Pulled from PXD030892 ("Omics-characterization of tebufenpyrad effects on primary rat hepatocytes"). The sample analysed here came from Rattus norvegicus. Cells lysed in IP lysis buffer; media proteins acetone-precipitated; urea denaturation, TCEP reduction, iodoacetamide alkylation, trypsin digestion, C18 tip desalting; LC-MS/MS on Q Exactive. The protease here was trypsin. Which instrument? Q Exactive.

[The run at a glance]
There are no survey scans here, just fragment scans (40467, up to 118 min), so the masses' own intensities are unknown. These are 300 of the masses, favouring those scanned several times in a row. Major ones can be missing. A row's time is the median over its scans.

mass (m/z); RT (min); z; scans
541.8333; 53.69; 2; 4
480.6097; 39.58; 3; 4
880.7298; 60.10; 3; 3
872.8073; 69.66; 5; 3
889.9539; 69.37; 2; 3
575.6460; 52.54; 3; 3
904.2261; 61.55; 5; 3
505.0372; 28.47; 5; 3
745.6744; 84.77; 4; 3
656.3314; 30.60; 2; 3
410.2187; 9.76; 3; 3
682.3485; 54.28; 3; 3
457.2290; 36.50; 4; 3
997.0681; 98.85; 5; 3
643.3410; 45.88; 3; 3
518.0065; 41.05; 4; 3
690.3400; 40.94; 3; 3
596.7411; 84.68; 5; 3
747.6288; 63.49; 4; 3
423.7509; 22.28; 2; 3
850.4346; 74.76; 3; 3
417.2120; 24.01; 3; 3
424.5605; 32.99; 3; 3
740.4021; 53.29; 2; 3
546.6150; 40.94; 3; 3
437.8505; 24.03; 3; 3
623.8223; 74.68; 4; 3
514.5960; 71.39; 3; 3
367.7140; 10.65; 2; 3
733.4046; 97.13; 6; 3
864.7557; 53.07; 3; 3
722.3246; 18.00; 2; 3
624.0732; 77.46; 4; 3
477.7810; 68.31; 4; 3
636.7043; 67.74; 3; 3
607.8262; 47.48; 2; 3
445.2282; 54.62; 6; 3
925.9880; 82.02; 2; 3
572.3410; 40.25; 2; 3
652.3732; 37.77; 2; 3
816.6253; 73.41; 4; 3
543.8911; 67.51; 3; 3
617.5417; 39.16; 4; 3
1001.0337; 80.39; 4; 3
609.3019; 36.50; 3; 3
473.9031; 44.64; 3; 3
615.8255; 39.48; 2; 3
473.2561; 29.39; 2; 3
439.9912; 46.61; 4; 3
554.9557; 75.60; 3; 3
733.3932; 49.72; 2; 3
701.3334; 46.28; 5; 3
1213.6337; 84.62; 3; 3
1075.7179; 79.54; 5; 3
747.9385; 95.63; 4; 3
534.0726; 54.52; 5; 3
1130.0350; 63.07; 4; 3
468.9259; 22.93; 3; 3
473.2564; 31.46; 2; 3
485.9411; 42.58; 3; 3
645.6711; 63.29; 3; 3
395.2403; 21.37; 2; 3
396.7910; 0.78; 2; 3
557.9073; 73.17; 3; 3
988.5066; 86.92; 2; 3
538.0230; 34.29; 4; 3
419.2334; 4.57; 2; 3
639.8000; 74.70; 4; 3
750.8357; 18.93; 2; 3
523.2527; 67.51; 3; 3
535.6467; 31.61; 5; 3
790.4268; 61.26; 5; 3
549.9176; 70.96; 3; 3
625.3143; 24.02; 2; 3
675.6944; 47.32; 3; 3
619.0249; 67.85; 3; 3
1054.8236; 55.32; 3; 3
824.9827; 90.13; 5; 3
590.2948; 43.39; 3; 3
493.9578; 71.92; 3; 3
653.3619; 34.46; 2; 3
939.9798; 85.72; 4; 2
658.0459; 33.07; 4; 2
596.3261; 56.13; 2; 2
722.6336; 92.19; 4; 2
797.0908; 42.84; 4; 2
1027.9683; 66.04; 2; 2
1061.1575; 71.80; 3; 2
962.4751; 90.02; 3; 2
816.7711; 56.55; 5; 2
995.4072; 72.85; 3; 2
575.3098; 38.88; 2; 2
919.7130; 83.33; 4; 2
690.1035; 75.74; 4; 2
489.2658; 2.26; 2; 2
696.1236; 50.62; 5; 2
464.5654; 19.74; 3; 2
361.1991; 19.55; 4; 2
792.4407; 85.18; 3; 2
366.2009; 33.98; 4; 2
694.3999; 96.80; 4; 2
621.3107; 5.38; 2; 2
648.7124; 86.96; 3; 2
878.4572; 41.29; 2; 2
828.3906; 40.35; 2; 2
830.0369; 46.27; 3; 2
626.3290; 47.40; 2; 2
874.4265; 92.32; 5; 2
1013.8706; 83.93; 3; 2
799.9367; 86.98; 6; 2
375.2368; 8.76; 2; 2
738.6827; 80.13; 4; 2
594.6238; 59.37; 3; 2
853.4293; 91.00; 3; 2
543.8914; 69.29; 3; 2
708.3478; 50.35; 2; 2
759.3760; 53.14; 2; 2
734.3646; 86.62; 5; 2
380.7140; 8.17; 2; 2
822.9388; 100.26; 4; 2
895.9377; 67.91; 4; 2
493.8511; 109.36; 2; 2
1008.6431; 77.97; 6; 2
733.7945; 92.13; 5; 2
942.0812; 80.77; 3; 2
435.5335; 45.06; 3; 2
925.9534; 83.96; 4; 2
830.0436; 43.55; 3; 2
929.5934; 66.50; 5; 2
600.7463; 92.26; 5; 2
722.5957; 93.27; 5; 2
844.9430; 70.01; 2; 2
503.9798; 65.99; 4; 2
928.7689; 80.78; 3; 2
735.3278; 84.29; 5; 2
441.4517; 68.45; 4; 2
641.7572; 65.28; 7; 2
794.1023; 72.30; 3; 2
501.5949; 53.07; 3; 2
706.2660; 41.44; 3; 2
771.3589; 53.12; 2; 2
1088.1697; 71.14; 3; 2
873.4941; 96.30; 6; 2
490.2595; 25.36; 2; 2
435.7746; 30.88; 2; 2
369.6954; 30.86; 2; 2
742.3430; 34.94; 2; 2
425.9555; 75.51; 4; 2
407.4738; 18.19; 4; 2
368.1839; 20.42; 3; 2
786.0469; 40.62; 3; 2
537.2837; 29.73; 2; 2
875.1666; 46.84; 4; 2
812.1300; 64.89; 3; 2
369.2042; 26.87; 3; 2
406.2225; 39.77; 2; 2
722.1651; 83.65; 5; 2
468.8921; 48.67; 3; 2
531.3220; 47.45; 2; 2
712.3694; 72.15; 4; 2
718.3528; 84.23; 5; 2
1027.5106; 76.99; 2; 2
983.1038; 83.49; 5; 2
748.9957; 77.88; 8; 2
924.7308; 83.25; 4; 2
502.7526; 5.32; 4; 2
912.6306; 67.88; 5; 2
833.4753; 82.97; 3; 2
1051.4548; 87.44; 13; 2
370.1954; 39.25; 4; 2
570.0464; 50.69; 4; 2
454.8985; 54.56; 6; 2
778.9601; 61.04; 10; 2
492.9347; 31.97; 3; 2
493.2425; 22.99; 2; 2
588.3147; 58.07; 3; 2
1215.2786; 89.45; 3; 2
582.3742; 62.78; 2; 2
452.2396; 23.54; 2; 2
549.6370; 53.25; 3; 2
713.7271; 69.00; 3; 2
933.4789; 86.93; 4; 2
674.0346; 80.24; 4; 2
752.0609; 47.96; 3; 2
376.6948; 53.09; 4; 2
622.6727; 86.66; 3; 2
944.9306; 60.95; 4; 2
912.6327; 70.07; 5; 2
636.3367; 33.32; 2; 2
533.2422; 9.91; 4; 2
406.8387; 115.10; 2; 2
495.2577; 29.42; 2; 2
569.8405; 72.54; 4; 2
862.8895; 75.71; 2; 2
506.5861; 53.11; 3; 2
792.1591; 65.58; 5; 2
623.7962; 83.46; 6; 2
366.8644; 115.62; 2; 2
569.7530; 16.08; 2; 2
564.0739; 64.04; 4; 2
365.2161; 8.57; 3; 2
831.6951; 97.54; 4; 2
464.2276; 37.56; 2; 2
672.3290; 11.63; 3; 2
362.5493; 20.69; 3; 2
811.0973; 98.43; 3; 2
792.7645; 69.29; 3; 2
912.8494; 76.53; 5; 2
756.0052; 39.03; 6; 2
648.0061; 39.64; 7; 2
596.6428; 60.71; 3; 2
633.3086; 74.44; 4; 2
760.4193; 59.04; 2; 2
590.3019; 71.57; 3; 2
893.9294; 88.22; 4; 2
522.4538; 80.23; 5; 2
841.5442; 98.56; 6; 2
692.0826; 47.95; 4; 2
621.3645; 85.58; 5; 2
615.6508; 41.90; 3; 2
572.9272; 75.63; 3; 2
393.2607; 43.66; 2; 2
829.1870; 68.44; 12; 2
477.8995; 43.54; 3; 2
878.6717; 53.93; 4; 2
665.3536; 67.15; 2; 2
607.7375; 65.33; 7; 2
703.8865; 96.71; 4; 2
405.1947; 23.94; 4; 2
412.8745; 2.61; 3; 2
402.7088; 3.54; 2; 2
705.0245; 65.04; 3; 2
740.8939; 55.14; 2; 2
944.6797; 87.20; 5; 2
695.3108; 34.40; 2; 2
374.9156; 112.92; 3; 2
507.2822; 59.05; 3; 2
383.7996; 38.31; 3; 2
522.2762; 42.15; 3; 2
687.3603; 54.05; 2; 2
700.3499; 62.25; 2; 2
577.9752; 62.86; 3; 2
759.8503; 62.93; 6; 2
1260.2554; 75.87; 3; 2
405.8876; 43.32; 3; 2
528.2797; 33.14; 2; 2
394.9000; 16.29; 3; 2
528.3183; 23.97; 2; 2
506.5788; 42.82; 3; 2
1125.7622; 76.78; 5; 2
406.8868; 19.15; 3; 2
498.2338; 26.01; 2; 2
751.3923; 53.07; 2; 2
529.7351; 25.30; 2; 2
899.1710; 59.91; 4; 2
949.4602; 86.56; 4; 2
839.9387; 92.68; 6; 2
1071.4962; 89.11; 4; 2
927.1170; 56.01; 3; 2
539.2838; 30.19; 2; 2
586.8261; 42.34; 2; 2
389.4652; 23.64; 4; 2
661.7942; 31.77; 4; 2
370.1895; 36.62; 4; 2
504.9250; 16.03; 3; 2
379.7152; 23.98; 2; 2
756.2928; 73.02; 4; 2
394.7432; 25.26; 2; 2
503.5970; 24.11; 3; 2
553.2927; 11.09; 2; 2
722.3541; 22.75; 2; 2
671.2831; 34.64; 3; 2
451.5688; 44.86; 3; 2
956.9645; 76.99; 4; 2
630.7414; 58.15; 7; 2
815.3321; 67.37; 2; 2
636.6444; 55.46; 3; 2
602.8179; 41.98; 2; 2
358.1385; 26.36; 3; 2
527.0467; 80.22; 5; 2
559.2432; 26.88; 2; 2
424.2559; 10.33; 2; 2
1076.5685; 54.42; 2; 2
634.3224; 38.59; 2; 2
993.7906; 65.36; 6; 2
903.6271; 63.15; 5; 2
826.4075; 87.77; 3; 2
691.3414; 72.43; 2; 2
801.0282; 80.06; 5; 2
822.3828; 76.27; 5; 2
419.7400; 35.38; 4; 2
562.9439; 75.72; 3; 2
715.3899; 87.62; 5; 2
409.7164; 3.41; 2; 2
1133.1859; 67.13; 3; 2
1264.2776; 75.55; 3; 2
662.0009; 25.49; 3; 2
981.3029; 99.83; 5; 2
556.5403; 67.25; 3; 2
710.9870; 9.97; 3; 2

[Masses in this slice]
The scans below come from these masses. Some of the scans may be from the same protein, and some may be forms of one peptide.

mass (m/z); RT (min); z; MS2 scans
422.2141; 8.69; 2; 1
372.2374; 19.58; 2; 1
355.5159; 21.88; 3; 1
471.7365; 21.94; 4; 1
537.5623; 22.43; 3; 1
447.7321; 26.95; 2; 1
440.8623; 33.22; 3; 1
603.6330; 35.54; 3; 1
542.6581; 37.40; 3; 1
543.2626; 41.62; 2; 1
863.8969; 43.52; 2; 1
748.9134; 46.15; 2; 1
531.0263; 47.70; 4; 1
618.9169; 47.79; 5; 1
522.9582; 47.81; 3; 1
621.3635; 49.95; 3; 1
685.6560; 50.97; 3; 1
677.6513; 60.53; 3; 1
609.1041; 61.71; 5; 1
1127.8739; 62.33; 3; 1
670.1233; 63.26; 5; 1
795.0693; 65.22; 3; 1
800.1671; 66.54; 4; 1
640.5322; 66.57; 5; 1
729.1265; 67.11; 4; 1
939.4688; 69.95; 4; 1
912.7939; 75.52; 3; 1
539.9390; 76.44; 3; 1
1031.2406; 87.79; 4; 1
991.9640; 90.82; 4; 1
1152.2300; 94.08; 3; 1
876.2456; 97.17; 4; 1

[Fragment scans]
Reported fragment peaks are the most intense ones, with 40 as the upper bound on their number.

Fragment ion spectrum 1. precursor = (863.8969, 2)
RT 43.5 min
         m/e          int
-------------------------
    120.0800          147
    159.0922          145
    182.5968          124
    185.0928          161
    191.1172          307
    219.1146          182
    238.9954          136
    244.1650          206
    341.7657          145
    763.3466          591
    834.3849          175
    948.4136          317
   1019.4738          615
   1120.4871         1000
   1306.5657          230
What each peak is:
120.0800	imm F
159.0922	imm W
191.1172	a2
219.1146	b2
763.3466	y6
834.3849	y7
948.4136	y8
1019.4738	y9
1120.4871	y10
1306.5657	y11
Plausible peptides:
* AFTTWTANAGIEEC[+57.0215]R | 0.99

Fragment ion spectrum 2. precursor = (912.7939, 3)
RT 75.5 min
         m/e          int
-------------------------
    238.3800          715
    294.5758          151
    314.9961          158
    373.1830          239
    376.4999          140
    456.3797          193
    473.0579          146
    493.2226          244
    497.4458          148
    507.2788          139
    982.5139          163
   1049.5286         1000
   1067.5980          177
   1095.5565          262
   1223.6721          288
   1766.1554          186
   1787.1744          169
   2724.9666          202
What each peak is:
493.2226	y3
982.5139	b9
1049.5286	y8
1223.6721	b12
Plausible peptides:
* REPLGVC[+57.0215]LGIGAWNYPFQIAC[+57.0215]WK picked at isotope +1 | 0.60

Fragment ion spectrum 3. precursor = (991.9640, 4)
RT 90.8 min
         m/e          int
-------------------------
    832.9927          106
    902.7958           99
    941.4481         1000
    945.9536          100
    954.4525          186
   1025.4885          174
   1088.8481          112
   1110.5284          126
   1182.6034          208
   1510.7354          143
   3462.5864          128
What each peak is:
941.4481	y9
945.9536	y18-17^2
954.4525	y18^2
1025.4885	y20^2
1110.5284	y22^2
1182.6034	y11
Plausible peptides:
* LDVDTSWQC[+57.0215]LEYYAGLAASMAGEHIQLPGGSFGYTR picked at isotope +1 | 0.60

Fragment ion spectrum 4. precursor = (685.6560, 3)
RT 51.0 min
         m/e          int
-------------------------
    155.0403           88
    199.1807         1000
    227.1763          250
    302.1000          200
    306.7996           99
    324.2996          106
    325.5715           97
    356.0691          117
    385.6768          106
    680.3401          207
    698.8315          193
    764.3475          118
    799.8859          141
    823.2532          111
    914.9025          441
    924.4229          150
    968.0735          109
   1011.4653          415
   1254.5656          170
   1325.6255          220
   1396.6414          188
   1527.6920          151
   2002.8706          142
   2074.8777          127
What each peak is:
199.1807	a2
227.1763	b2
302.1000	int(DDA)
680.3401	y5
698.8315	y12^2
764.3475	y13^2
914.9025	y16^2
924.4229	y7
1011.4653	y8
1254.5656	y10
1325.6255	y11
1396.6414	y12
1527.6920	y13
Plausible peptides:
* LLDDAMAADKSDEWFATR | 0.90

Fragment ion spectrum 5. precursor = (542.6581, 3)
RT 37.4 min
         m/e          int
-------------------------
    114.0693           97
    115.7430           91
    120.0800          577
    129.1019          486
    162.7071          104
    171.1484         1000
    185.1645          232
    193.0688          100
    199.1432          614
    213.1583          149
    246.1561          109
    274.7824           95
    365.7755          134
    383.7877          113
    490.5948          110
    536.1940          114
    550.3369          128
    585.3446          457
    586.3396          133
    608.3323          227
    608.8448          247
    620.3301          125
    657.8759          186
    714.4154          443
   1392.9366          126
What each peak is:
171.1484	a2
185.1645	int(VL-28)
199.1432	b2
213.1583	int(VL)
246.1561	y2
585.3446	y5
608.3323	y12^2
657.8759	y13^2
714.4154	y14^2
Plausible peptides:
* VVLVTSGGTKVPLEAR | 0.90

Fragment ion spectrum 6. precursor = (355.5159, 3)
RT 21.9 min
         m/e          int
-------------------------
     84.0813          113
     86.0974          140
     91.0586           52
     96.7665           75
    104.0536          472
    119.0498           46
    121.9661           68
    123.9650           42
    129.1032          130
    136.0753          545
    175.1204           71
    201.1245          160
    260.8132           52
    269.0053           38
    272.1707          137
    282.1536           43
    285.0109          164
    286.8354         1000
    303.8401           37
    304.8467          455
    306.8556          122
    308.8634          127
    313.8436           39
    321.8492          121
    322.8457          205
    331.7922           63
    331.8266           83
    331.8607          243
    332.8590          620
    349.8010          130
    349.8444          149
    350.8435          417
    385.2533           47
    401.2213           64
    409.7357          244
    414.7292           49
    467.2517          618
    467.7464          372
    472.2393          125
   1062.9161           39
What each peak is:
86.0974	imm L/I
104.0536	imm M
136.0753	imm Y
175.1204	y1
272.1707	y2
349.8444	prec-17^3
385.2533	y3
401.2213	y6-17^2
409.7357	y6^2
467.2517	y7^2
Plausible peptides:
* MDNYRIPR | 0.98

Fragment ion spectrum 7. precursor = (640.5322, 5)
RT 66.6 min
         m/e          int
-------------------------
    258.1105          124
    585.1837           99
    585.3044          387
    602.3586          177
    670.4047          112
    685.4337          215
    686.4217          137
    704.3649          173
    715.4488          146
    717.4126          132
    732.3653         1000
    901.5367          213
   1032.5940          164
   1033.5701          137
What each peak is:
258.1105	int(QE)
585.3044	b5
602.3586	y6
715.4488	y7
732.3653	b6
901.5367	y9
1032.5940	y10
Plausible peptides:
* ERVEAFLGAELC[+57.0215]QEAHNPIMSVLGQAAKK picked at isotope +2 | 0.60

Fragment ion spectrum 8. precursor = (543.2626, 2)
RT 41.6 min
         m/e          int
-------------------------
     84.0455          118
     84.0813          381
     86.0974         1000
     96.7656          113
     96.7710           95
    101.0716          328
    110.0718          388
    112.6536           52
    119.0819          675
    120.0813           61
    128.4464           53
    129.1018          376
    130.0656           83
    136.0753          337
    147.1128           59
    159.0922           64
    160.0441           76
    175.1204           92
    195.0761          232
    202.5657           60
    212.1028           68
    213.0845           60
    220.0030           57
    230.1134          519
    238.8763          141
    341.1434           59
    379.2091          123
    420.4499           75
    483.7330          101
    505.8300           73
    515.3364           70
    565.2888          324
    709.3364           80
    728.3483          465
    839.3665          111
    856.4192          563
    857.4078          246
What each peak is:
84.0455	imm Q-17
101.0716	imm Q
120.0813	imm F
136.0753	imm Y
159.0922	imm W
212.1028	b2-18
213.0845	b2-17
230.1134	b2
341.1434	b3-17
379.2091	y3
565.2888	y4
728.3483	y5
856.4192	y6
Plausible peptides:
* TQQYWGRF | 0.98

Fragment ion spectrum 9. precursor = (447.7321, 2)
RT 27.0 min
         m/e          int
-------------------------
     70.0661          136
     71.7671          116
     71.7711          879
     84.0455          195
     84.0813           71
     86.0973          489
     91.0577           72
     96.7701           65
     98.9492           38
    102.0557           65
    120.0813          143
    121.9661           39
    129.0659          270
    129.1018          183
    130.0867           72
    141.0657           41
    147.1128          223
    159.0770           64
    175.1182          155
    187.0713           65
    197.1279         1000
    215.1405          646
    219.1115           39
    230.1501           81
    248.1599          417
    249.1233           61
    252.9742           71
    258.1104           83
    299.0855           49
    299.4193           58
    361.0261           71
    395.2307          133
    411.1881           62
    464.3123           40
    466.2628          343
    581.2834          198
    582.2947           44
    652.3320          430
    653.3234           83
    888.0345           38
What each peak is:
84.0455	imm E-18
84.0813	imm K-17
86.0973	imm L/I
102.0557	a1
120.0813	imm F
129.1018	y1-18
130.0867	y1-17
147.1128	y1
159.0770	int(AD-28)
187.0713	int(AD)
215.1405	a2
219.1115	int(AF)
230.1501	y2-18
248.1599	y2
249.1233	int(FT)
258.1104	int(ADA)
395.2307	y3
411.1881	b4-18
466.2628	y4
581.2834	y5
652.3320	y6
Plausible peptides:
* EIADAFTK | 0.99

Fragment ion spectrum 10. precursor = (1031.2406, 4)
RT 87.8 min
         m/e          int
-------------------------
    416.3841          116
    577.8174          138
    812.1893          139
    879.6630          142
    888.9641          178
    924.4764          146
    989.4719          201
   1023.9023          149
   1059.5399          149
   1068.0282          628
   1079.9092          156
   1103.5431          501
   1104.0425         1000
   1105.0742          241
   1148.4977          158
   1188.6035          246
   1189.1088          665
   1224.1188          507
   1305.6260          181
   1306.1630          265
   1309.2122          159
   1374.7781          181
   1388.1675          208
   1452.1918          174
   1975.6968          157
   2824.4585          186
What each peak is:
1068.0282	y20^2
1103.5431	y21^2
1104.0425	y21^2+i
1188.6035	y23^2
1189.1088	y23^2+i
1224.1188	y24^2
1305.6260	y25^2
Plausible peptides:
* LDVDTSWQC[+57.0215]LEYYAGLAASMAGEHIQLPGGSFGYTRR picked at isotope +2 | 0.60

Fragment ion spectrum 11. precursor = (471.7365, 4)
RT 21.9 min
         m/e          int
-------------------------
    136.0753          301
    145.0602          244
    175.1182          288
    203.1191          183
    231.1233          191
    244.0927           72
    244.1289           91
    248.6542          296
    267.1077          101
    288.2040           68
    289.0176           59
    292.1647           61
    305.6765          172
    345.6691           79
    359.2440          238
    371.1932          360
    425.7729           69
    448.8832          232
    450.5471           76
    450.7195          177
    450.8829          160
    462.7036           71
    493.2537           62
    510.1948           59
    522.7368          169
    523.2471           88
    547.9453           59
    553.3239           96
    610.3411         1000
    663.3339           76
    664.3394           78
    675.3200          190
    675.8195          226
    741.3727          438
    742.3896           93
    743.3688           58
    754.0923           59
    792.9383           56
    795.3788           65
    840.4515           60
What each peak is:
136.0753	imm Y
145.0602	b2
175.1182	y1
244.0927	int(AGD)
244.1289	b3
248.6542	y4^2
267.1077	int(HE)
288.2040	y2
292.1647	int(YK)
305.6765	y6^2
359.2440	y3
371.1932	y7^2
450.5471	y13^3
493.2537	y14^3
522.7368	b10^2
553.3239	y5
610.3411	y6
675.3200	y13^2
675.8195	y13^2+i
741.3727	y7
840.4515	y8
Plausible peptides:
* SGVYKHEAGDVMGGHAIR | 0.99

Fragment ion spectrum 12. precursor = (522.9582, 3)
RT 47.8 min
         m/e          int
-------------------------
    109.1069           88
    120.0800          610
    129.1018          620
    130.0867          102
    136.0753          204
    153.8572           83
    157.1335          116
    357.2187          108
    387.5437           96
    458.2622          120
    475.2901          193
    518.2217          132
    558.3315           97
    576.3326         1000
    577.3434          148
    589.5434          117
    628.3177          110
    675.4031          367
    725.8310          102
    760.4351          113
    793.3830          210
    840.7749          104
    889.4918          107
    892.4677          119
What each peak is:
120.0800	imm F
129.1018	y1-18
130.0867	y1-17
357.2187	y3-17
458.2622	y4-17
475.2901	y4
558.3315	y5-18
576.3326	y5
675.4031	y6
793.3830	b7
889.4918	y8
892.4677	b8
Plausible peptides:
* FKGPFTDVVTTNLK | 0.90

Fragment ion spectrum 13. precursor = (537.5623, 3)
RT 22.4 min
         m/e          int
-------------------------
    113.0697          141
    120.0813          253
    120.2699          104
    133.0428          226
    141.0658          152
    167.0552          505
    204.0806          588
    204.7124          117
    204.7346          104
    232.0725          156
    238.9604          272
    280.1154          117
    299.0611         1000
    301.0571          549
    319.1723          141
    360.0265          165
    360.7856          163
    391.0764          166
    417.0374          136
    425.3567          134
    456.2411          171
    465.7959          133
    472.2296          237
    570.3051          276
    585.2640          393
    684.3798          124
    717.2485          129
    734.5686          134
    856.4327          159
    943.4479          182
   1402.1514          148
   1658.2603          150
What each peak is:
120.0813	imm F
133.0428	a1
204.0806	a2
232.0725	b2
319.1723	y3
472.2296	y9^2
585.2640	y5
856.4327	y8
943.4479	y9
Plausible peptides:
* C[+57.0215]AEC[+57.0215]FSGTIEHGSR | 0.90

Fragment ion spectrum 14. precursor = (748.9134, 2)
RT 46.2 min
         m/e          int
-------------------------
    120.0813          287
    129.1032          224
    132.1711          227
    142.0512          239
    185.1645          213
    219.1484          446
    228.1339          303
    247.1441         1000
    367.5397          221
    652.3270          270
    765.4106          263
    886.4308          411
What each peak is:
120.0813	imm F
129.1032	y1-18
219.1484	a2
228.1339	int(VQ)
247.1441	b2
652.3270	y6
765.4106	y7
Plausible peptides:
* VFVQKEIADAFTK picked at isotope +1 | 0.90

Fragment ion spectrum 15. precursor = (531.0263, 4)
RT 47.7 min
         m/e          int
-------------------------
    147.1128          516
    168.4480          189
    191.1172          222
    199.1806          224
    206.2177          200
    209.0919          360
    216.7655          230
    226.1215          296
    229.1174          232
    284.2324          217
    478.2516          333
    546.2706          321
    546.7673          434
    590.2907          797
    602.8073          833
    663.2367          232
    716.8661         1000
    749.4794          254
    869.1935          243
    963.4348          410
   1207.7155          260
What each peak is:
147.1128	y1
226.1215	b2-17
229.1174	int(DI)
478.2516	y11^3
546.2706	y8^2
546.7673	y8^2+i
590.2907	b5
602.8073	y9^2
716.8661	y11^2
963.4348	y7
Plausible peptides:
* NKEFAVDIIKNTHDYWK | 0.90

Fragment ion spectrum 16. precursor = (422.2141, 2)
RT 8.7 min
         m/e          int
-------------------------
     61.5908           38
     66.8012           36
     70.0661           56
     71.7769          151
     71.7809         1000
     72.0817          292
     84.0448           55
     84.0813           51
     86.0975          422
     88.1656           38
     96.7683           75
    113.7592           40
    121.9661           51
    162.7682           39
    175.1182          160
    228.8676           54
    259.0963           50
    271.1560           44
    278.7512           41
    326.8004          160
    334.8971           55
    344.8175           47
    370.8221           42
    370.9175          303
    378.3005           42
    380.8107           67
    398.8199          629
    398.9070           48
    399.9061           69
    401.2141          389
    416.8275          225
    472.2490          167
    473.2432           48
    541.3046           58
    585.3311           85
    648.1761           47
What each peak is:
70.0661	imm P
84.0448	imm E-18
86.0975	imm L/I
175.1182	y1
259.0963	b2
401.2141	y3
472.2490	y4
585.3311	y5
Plausible peptides:
* EELAEPR | 0.95

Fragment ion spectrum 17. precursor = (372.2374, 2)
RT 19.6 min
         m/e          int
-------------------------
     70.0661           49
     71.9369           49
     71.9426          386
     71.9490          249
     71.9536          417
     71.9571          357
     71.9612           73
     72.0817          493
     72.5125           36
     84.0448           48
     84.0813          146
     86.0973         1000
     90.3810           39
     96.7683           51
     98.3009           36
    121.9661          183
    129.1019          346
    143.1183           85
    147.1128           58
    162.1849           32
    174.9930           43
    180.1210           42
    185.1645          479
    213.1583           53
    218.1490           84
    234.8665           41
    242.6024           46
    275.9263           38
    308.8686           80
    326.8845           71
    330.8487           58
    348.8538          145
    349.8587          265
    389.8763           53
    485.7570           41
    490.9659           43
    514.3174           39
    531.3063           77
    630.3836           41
What each peak is:
72.0817	imm V
84.0448	imm E-18
84.0813	imm K-17
86.0973	imm L/I
129.1019	y1-18
147.1128	y1
185.1645	a2
213.1583	b2
218.1490	y2
531.3063	y5
630.3836	y6
Plausible peptides:
* LVEIAAK | 0.35

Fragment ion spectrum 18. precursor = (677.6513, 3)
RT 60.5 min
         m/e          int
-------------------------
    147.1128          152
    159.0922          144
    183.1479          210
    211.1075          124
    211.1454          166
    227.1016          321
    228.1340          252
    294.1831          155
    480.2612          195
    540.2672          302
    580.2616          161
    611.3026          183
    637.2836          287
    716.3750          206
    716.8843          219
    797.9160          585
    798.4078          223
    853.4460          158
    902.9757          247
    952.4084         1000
What each peak is:
147.1128	y1
159.0922	imm W
227.1016	int(PE)
294.1831	y2
480.2612	y3
540.2672	y8^2
580.2616	b4
611.3026	y4
637.2836	b5
952.4084	b8
Plausible peptides:
* MREYGISDPEEIMWFK | 0.90

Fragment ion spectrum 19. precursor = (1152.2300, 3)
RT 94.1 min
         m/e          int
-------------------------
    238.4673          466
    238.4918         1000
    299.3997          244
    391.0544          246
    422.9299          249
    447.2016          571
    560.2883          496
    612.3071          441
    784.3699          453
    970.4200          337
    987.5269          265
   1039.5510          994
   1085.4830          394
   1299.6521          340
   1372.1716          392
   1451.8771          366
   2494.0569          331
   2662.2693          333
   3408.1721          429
What each peak is:
447.2016	int(PYW)
612.3071	y5
784.3699	y7
970.4200	y8
1039.5510	b10
1085.4830	y9
1299.6521	b12
Plausible peptides:
* ILGWGIENGVPYWLVANSWNVDWGDNGFFK picked at isotope +1 | 0.55

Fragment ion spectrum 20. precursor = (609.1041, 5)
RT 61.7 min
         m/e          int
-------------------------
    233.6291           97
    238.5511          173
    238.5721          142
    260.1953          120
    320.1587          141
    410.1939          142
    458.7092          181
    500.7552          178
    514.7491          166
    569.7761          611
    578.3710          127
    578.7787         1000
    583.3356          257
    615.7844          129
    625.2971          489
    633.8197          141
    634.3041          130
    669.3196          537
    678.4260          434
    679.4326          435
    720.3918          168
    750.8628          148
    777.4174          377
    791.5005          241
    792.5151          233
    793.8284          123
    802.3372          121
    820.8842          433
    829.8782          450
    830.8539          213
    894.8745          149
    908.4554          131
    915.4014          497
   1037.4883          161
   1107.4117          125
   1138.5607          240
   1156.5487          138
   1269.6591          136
What each peak is:
514.7491	b8^2
569.7761	y10^2
578.7787	b9^2
583.3356	y5
625.2971	y11-17^2
669.3196	y12^2
720.3918	y6
750.8628	y13^2
777.4174	y7
820.8842	y15-18^2
829.8782	y15^2
908.4554	y8
915.4014	b7
1037.4883	y9
1138.5607	y10
1156.5487	b9
1269.6591	b10
Plausible peptides:
* WMRPSQELQIIGTYAQTEMGHGTHLR picked at isotope +1 | 0.99

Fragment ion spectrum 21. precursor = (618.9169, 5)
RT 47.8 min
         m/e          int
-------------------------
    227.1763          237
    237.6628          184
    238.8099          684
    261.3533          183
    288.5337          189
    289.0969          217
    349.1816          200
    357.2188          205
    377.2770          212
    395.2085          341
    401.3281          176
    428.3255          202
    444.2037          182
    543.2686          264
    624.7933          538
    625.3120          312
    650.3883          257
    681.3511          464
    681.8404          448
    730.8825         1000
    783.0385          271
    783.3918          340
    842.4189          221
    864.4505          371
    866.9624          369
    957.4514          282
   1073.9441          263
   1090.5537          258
What each peak is:
227.1763	b2
395.2085	y3
543.2686	b9^2
624.7933	y10^2
681.3511	y11^2
730.8825	y12^2
842.4189	y7
957.4514	y8
Plausible peptides:
* LIC[+57.0215]QTKPDEIC[+57.0215]ATVVIYKDGKFDYGR picked at isotope +1 | 0.90

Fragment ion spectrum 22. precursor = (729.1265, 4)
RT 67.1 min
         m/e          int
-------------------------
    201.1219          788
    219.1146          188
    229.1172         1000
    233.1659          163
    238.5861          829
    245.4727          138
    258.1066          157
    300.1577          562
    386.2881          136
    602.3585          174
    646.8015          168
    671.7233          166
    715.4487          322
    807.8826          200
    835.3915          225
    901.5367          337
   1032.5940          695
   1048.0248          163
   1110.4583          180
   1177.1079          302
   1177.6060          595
What each peak is:
201.1219	a2
219.1146	int(AF)
229.1172	b2
258.1066	int(QE)
300.1577	b3
602.3585	y6
715.4487	y7
835.3915	b15^2
901.5367	y9
1032.5940	y10
1048.0248	y19^2
Plausible peptides:
* VEAFLGAELC[+57.0215]QEAHNPIMSVLGQAAKK picked at isotope +2 | 0.90

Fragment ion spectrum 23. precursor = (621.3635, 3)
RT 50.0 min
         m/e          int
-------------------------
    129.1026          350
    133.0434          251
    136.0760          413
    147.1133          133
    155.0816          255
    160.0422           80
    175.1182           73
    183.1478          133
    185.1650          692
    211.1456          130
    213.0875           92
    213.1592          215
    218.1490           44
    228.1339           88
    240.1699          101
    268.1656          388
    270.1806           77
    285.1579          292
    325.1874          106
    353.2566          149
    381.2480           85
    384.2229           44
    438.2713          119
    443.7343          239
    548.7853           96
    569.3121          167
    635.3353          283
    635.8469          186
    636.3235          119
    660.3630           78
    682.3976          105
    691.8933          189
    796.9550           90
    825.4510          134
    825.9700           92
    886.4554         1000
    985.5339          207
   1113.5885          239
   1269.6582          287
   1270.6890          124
What each peak is:
155.0816	int(GP)
175.1182	y1
183.1478	int(PL-28)
185.1650	a2
211.1456	int(PL)
213.1592	b2
228.1339	int(VQ)
268.1656	int(LGP)
270.1806	b3
325.1874	int(QVP)
381.2480	int(LGPL)
384.2229	int(GVQV)
443.7343	y7^2
548.7853	y9-17^2
635.3353	y11^2
660.3630	y5
691.8933	y12^2
796.9550	y14^2
825.4510	y15^2
886.4554	y7
985.5339	y8
1113.5885	y9
1269.6582	y11
Plausible peptides:
* VLGPLIGVQVPEEKVER | 0.99

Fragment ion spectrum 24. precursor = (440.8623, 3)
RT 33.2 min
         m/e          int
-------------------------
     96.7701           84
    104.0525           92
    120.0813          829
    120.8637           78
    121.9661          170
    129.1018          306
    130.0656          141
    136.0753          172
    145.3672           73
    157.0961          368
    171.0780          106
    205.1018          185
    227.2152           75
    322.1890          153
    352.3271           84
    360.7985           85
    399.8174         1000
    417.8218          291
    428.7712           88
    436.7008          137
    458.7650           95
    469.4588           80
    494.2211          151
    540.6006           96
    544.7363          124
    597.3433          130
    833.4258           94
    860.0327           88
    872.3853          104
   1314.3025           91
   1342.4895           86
What each peak is:
104.0525	imm M
120.0813	imm F
205.1018	a2
322.1890	y2
436.7008	y6^2
494.2211	y7^2
544.7363	y8^2
597.3433	y4
872.3853	y6
Plausible peptides:
* TMTDC[+57.0215]DFKFR | 0.99

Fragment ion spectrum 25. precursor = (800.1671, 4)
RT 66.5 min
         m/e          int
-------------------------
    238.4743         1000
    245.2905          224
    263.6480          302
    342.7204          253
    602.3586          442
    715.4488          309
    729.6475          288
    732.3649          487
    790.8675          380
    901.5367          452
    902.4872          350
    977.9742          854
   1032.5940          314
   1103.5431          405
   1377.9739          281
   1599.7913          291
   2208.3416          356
What each peak is:
602.3586	y6
715.4488	y7
732.3649	b6
901.5367	y9
902.4872	b8
977.9742	b17^2
1032.5940	y10
1103.5431	y20-18^2
Plausible peptides:
* ERVEAFLGAELC[+57.0215]QEAHNPIMSVLGQAAKK picked at isotope +1 | 0.90

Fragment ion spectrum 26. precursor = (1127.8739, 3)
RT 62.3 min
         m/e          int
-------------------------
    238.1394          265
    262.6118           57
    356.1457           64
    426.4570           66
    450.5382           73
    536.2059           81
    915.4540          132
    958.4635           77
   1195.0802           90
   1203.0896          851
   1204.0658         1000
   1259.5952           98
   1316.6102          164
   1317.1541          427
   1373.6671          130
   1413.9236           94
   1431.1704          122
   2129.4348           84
What each peak is:
915.4540	y15^2
958.4635	b9-18
1203.0896	y20^2
1259.5952	y21^2
1373.6671	y23^2
1431.1704	y24^2
Plausible peptides:
* VGFSEDIN[+0.9840]LPESFDAREQWSNC[+57.0215]PTIAQIR picked at isotope +1 | 0.45
* VGFSEDINLPESFDAREQWSNC[+57.0215]PTIAQIR picked at isotope +2 | 0.15

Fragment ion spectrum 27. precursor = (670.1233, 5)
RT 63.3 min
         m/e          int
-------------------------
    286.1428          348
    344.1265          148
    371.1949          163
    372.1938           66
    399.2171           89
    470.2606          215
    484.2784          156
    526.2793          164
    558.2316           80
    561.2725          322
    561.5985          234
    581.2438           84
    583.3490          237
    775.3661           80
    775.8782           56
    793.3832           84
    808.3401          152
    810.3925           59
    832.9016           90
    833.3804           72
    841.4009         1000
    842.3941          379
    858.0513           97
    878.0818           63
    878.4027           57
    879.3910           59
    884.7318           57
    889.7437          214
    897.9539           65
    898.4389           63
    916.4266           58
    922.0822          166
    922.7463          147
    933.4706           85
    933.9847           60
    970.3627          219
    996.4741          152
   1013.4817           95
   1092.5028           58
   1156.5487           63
What each peak is:
286.1428	int(VDA)
344.1265	int(PMD)
372.1938	y3-17
399.2171	b4
470.2606	b5
526.2793	y4
561.2725	y13^3
581.2438	int(PPPC[+57.0215]E)
583.3490	b6
793.3832	y6-17
810.3925	y6
832.9016	y13-17^2
841.4009	y13^2
889.7437	y22^3
897.9539	y14^2
922.0822	y23^3
933.4706	y15^2
996.4741	y7
1013.4817	y16^2
1092.5028	y18^2
Plausible peptides:
* AIVDALPPPC[+57.0215]ESAC[+57.0215]ALPMDVDKWFHHQKN | 0.90

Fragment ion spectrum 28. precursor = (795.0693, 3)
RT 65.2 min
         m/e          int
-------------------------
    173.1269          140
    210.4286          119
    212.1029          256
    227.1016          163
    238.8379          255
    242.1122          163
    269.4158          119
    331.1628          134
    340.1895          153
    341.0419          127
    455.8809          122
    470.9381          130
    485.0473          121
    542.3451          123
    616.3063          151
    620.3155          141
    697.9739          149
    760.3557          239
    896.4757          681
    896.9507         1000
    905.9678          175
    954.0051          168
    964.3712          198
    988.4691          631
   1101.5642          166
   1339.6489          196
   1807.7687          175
What each peak is:
212.1029	b3-18
242.1122	int(GSP)
331.1628	b4
340.1895	int(PEL)
616.3063	y5
760.3557	y7
896.4757	y16^2
988.4691	y9
1101.5642	y10
1339.6489	y12
Plausible peptides:
* ASATFNPELITHILDGSPENTR | 0.90

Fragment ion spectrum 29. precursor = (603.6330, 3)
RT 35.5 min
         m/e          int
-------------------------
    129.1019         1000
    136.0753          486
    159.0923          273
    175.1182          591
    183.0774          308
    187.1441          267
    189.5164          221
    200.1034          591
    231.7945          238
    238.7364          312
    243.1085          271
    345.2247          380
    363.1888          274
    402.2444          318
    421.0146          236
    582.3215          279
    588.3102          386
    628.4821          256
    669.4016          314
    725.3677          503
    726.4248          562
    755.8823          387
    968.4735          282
What each peak is:
136.0753	imm Y
159.0923	imm W
175.1182	y1
183.0774	b2-17
200.1034	b2
363.1888	y6^2
402.2444	y3
588.3102	y5
725.3677	y6
968.4735	y8
Plausible peptides:
* AQVHEYLGWHADNIR | 0.90

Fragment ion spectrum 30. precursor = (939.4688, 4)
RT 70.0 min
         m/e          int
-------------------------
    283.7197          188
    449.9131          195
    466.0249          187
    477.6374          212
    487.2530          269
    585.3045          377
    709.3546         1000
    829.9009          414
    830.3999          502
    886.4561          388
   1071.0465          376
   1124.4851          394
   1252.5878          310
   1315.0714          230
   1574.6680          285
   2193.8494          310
What each peak is:
487.2530	y4
709.3546	b12^2
829.9009	b15^2
830.3999	b15^2+i
886.4561	b16^2
1071.0465	b20-17^2
1124.4851	y9
Plausible peptides:
* RYC[+57.0215]VRPNSGVIDPGSIVTVSVMLQPFDYDPNEK picked at isotope +2 | 0.60

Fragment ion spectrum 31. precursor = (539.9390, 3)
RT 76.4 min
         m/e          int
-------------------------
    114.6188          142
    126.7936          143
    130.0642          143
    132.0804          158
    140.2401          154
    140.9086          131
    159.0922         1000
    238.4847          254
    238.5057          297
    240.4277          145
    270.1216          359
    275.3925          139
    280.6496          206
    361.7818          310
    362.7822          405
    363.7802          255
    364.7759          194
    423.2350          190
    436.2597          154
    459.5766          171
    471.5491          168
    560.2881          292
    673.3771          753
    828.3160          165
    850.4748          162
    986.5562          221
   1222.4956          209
What each peak is:
159.0922	imm W
280.6496	y4^2
423.2350	y3
436.2597	y7^2
560.2881	y4
673.3771	y5
Plausible peptides:
* QWWMDVVLHTFR | 0.90

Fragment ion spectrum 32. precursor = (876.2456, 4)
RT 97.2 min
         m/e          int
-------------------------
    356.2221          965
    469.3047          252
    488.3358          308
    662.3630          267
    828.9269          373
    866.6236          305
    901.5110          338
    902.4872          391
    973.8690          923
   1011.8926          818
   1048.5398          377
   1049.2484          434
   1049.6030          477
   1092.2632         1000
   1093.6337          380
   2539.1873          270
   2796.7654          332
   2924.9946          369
What each peak is:
356.2221	b3
469.3047	b4
662.3630	y12^2
828.9269	y15^2
902.4872	y25^3
973.8690	y27^3
1048.5398	y10
1049.2484	y29^3
1092.2632	y30^3
Plausible peptides:
* ILELLTLIRPNAVALVDAFDFKDMTLGSVLGR picked at isotope +1 | 0.85

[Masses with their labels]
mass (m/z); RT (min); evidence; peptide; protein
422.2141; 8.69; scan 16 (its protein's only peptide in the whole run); EELAEPR; Ripply2 (rests on one peptide)
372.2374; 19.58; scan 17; LVEIAAK (only a guess); Acox1, if the peptide is right
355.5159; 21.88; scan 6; MDNYRIPR; Acox1
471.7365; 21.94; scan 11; SGVYKHEAGDVMGGHAIR; Ctsb
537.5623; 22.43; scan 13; C[+57.0215]AEC[+57.0215]FSGTIEHGSR; UPAR/Ly6 domain-containing protein (A0ABK0LEM8)
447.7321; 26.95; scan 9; EIADAFTK; Aldh9a1
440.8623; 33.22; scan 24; TMTDC[+57.0215]DFKFR; Sult1a1
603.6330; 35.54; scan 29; AQVHEYLGWHADNIR; Gstt2
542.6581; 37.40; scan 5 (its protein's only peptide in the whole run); VVLVTSGGTKVPLEAR; Ppcs (rests on one peptide)
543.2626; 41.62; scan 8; TQQYWGRF; Ctsb
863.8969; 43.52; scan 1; AFTTWTANAGIEEC[+57.0215]R; Acox1
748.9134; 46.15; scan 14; VFVQKEIADAFTK picked at isotope +1; Aldh9a1
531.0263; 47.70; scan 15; NKEFAVDIIKNTHDYWK; Ppa1
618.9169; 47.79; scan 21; LIC[+57.0215]QTKPDEIC[+57.0215]ATVVIYKDGKFDYGR picked at isotope +1; UPAR/Ly6 domain-containing protein (A0ABK0LEM8)
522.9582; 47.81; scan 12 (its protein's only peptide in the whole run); FKGPFTDVVTTNLK; Vapa (rests on one peptide)
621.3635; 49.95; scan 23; VLGPLIGVQVPEEKVER; Gstt2
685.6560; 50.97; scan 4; LLDDAMAADKSDEWFATR; Glod4
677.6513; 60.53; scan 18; MREYGISDPEEIMWFK; Acox1
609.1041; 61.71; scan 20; WMRPSQELQIIGTYAQTEMGHGTHLR picked at isotope +1; Acox1
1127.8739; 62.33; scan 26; VGFSEDIN[+0.9840]LPESFDAREQWSNC[+57.0215]PTIAQIR picked at isotope +1 (only a guess); Ctsb, if the peptide is right
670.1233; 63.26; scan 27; AIVDALPPPC[+57.0215]ESAC[+57.0215]ALPMDVDKWFHHQKN; Ppa1
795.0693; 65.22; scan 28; ASATFNPELITHILDGSPENTR; Acox1
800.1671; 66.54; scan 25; ERVEAFLGAELC[+57.0215]QEAHNPIMSVLGQAAKK picked at isotope +1; Gstt2
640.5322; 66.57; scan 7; ERVEAFLGAELC[+57.0215]QEAHNPIMSVLGQAAKK picked at isotope +2 (uncertain); Gstt2, if the peptide is right
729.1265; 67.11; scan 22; VEAFLGAELC[+57.0215]QEAHNPIMSVLGQAAKK picked at isotope +2; Gstt2
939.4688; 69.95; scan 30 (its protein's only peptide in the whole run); RYC[+57.0215]VRPNSGVIDPGSIVTVSVMLQPFDYDPNEK picked at isotope +2 (uncertain); Vapa, if the peptide is right (rests on one peptide)
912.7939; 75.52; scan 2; REPLGVC[+57.0215]LGIGAWNYPFQIAC[+57.0215]WK picked at isotope +1 (uncertain); Aldh9a1, if the peptide is right
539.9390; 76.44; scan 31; QWWMDVVLHTFR; Hdhd3
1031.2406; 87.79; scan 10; LDVDTSWQC[+57.0215]LEYYAGLAASMAGEHIQLPGGSFGYTRR picked at isotope +2 (uncertain); Aldh9a1, if the peptide is right
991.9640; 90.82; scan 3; LDVDTSWQC[+57.0215]LEYYAGLAASMAGEHIQLPGGSFGYTR picked at isotope +1 (uncertain); Aldh9a1, if the peptide is right
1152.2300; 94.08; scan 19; ILGWGIENGVPYWLVANSWNVDWGDNGFFK picked at isotope +1 (uncertain); Ctsb, if the peptide is right
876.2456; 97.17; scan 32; ILELLTLIRPNAVALVDAFDFKDMTLGSVLGR picked at isotope +1; Acox1

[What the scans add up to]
- Scans 1, 6, 18, 20, 28 and 32: 6 peptides of Peroxisomal acyl-coenzyme A oxidase 1 (Acox1, P07872). These scans cover residues 10-31, 74-89, 123-148, 242-249, 379-393 and 592-623 of its 661 residues. Scan 17 may belong here too.
- Scans 8 and 11: 2 peptides of Cathepsin B (Ctsb, P00787). These scans cover residues 264-281 and 332-339 of its 339 residues. Scans 19 and 26 may belong here too.
- Scans 9 and 14: 2 peptides of 4-trimethylaminobutyraldehyde dehydrogenase (Aldh9a1, Q9JLJ3). These scans cover residues 294-306 of its 494 residues. Scans 2, 3 and 10 may belong here too.
- Scans 13 and 21: 2 peptides of UPAR/Ly6 domain-containing protein (Gm9513, A0ABK0LEM8). These scans cover residues 41-66 and 69-82 of its 100 residues.
- Scans 15 and 27: 2 peptides of inorganic diphosphatase (Ppa1, Q499R7). These scans cover residues 254-270 and 303-331 of its 331 residues.
- Scans 22, 23, 25 and 29: 4 peptides of Glutathione S-transferase theta-2 (Gstt2, P30713). These scans cover residues 93-107, 118-134 and 195-223 of its 244 residues. Scan 7 may belong here too.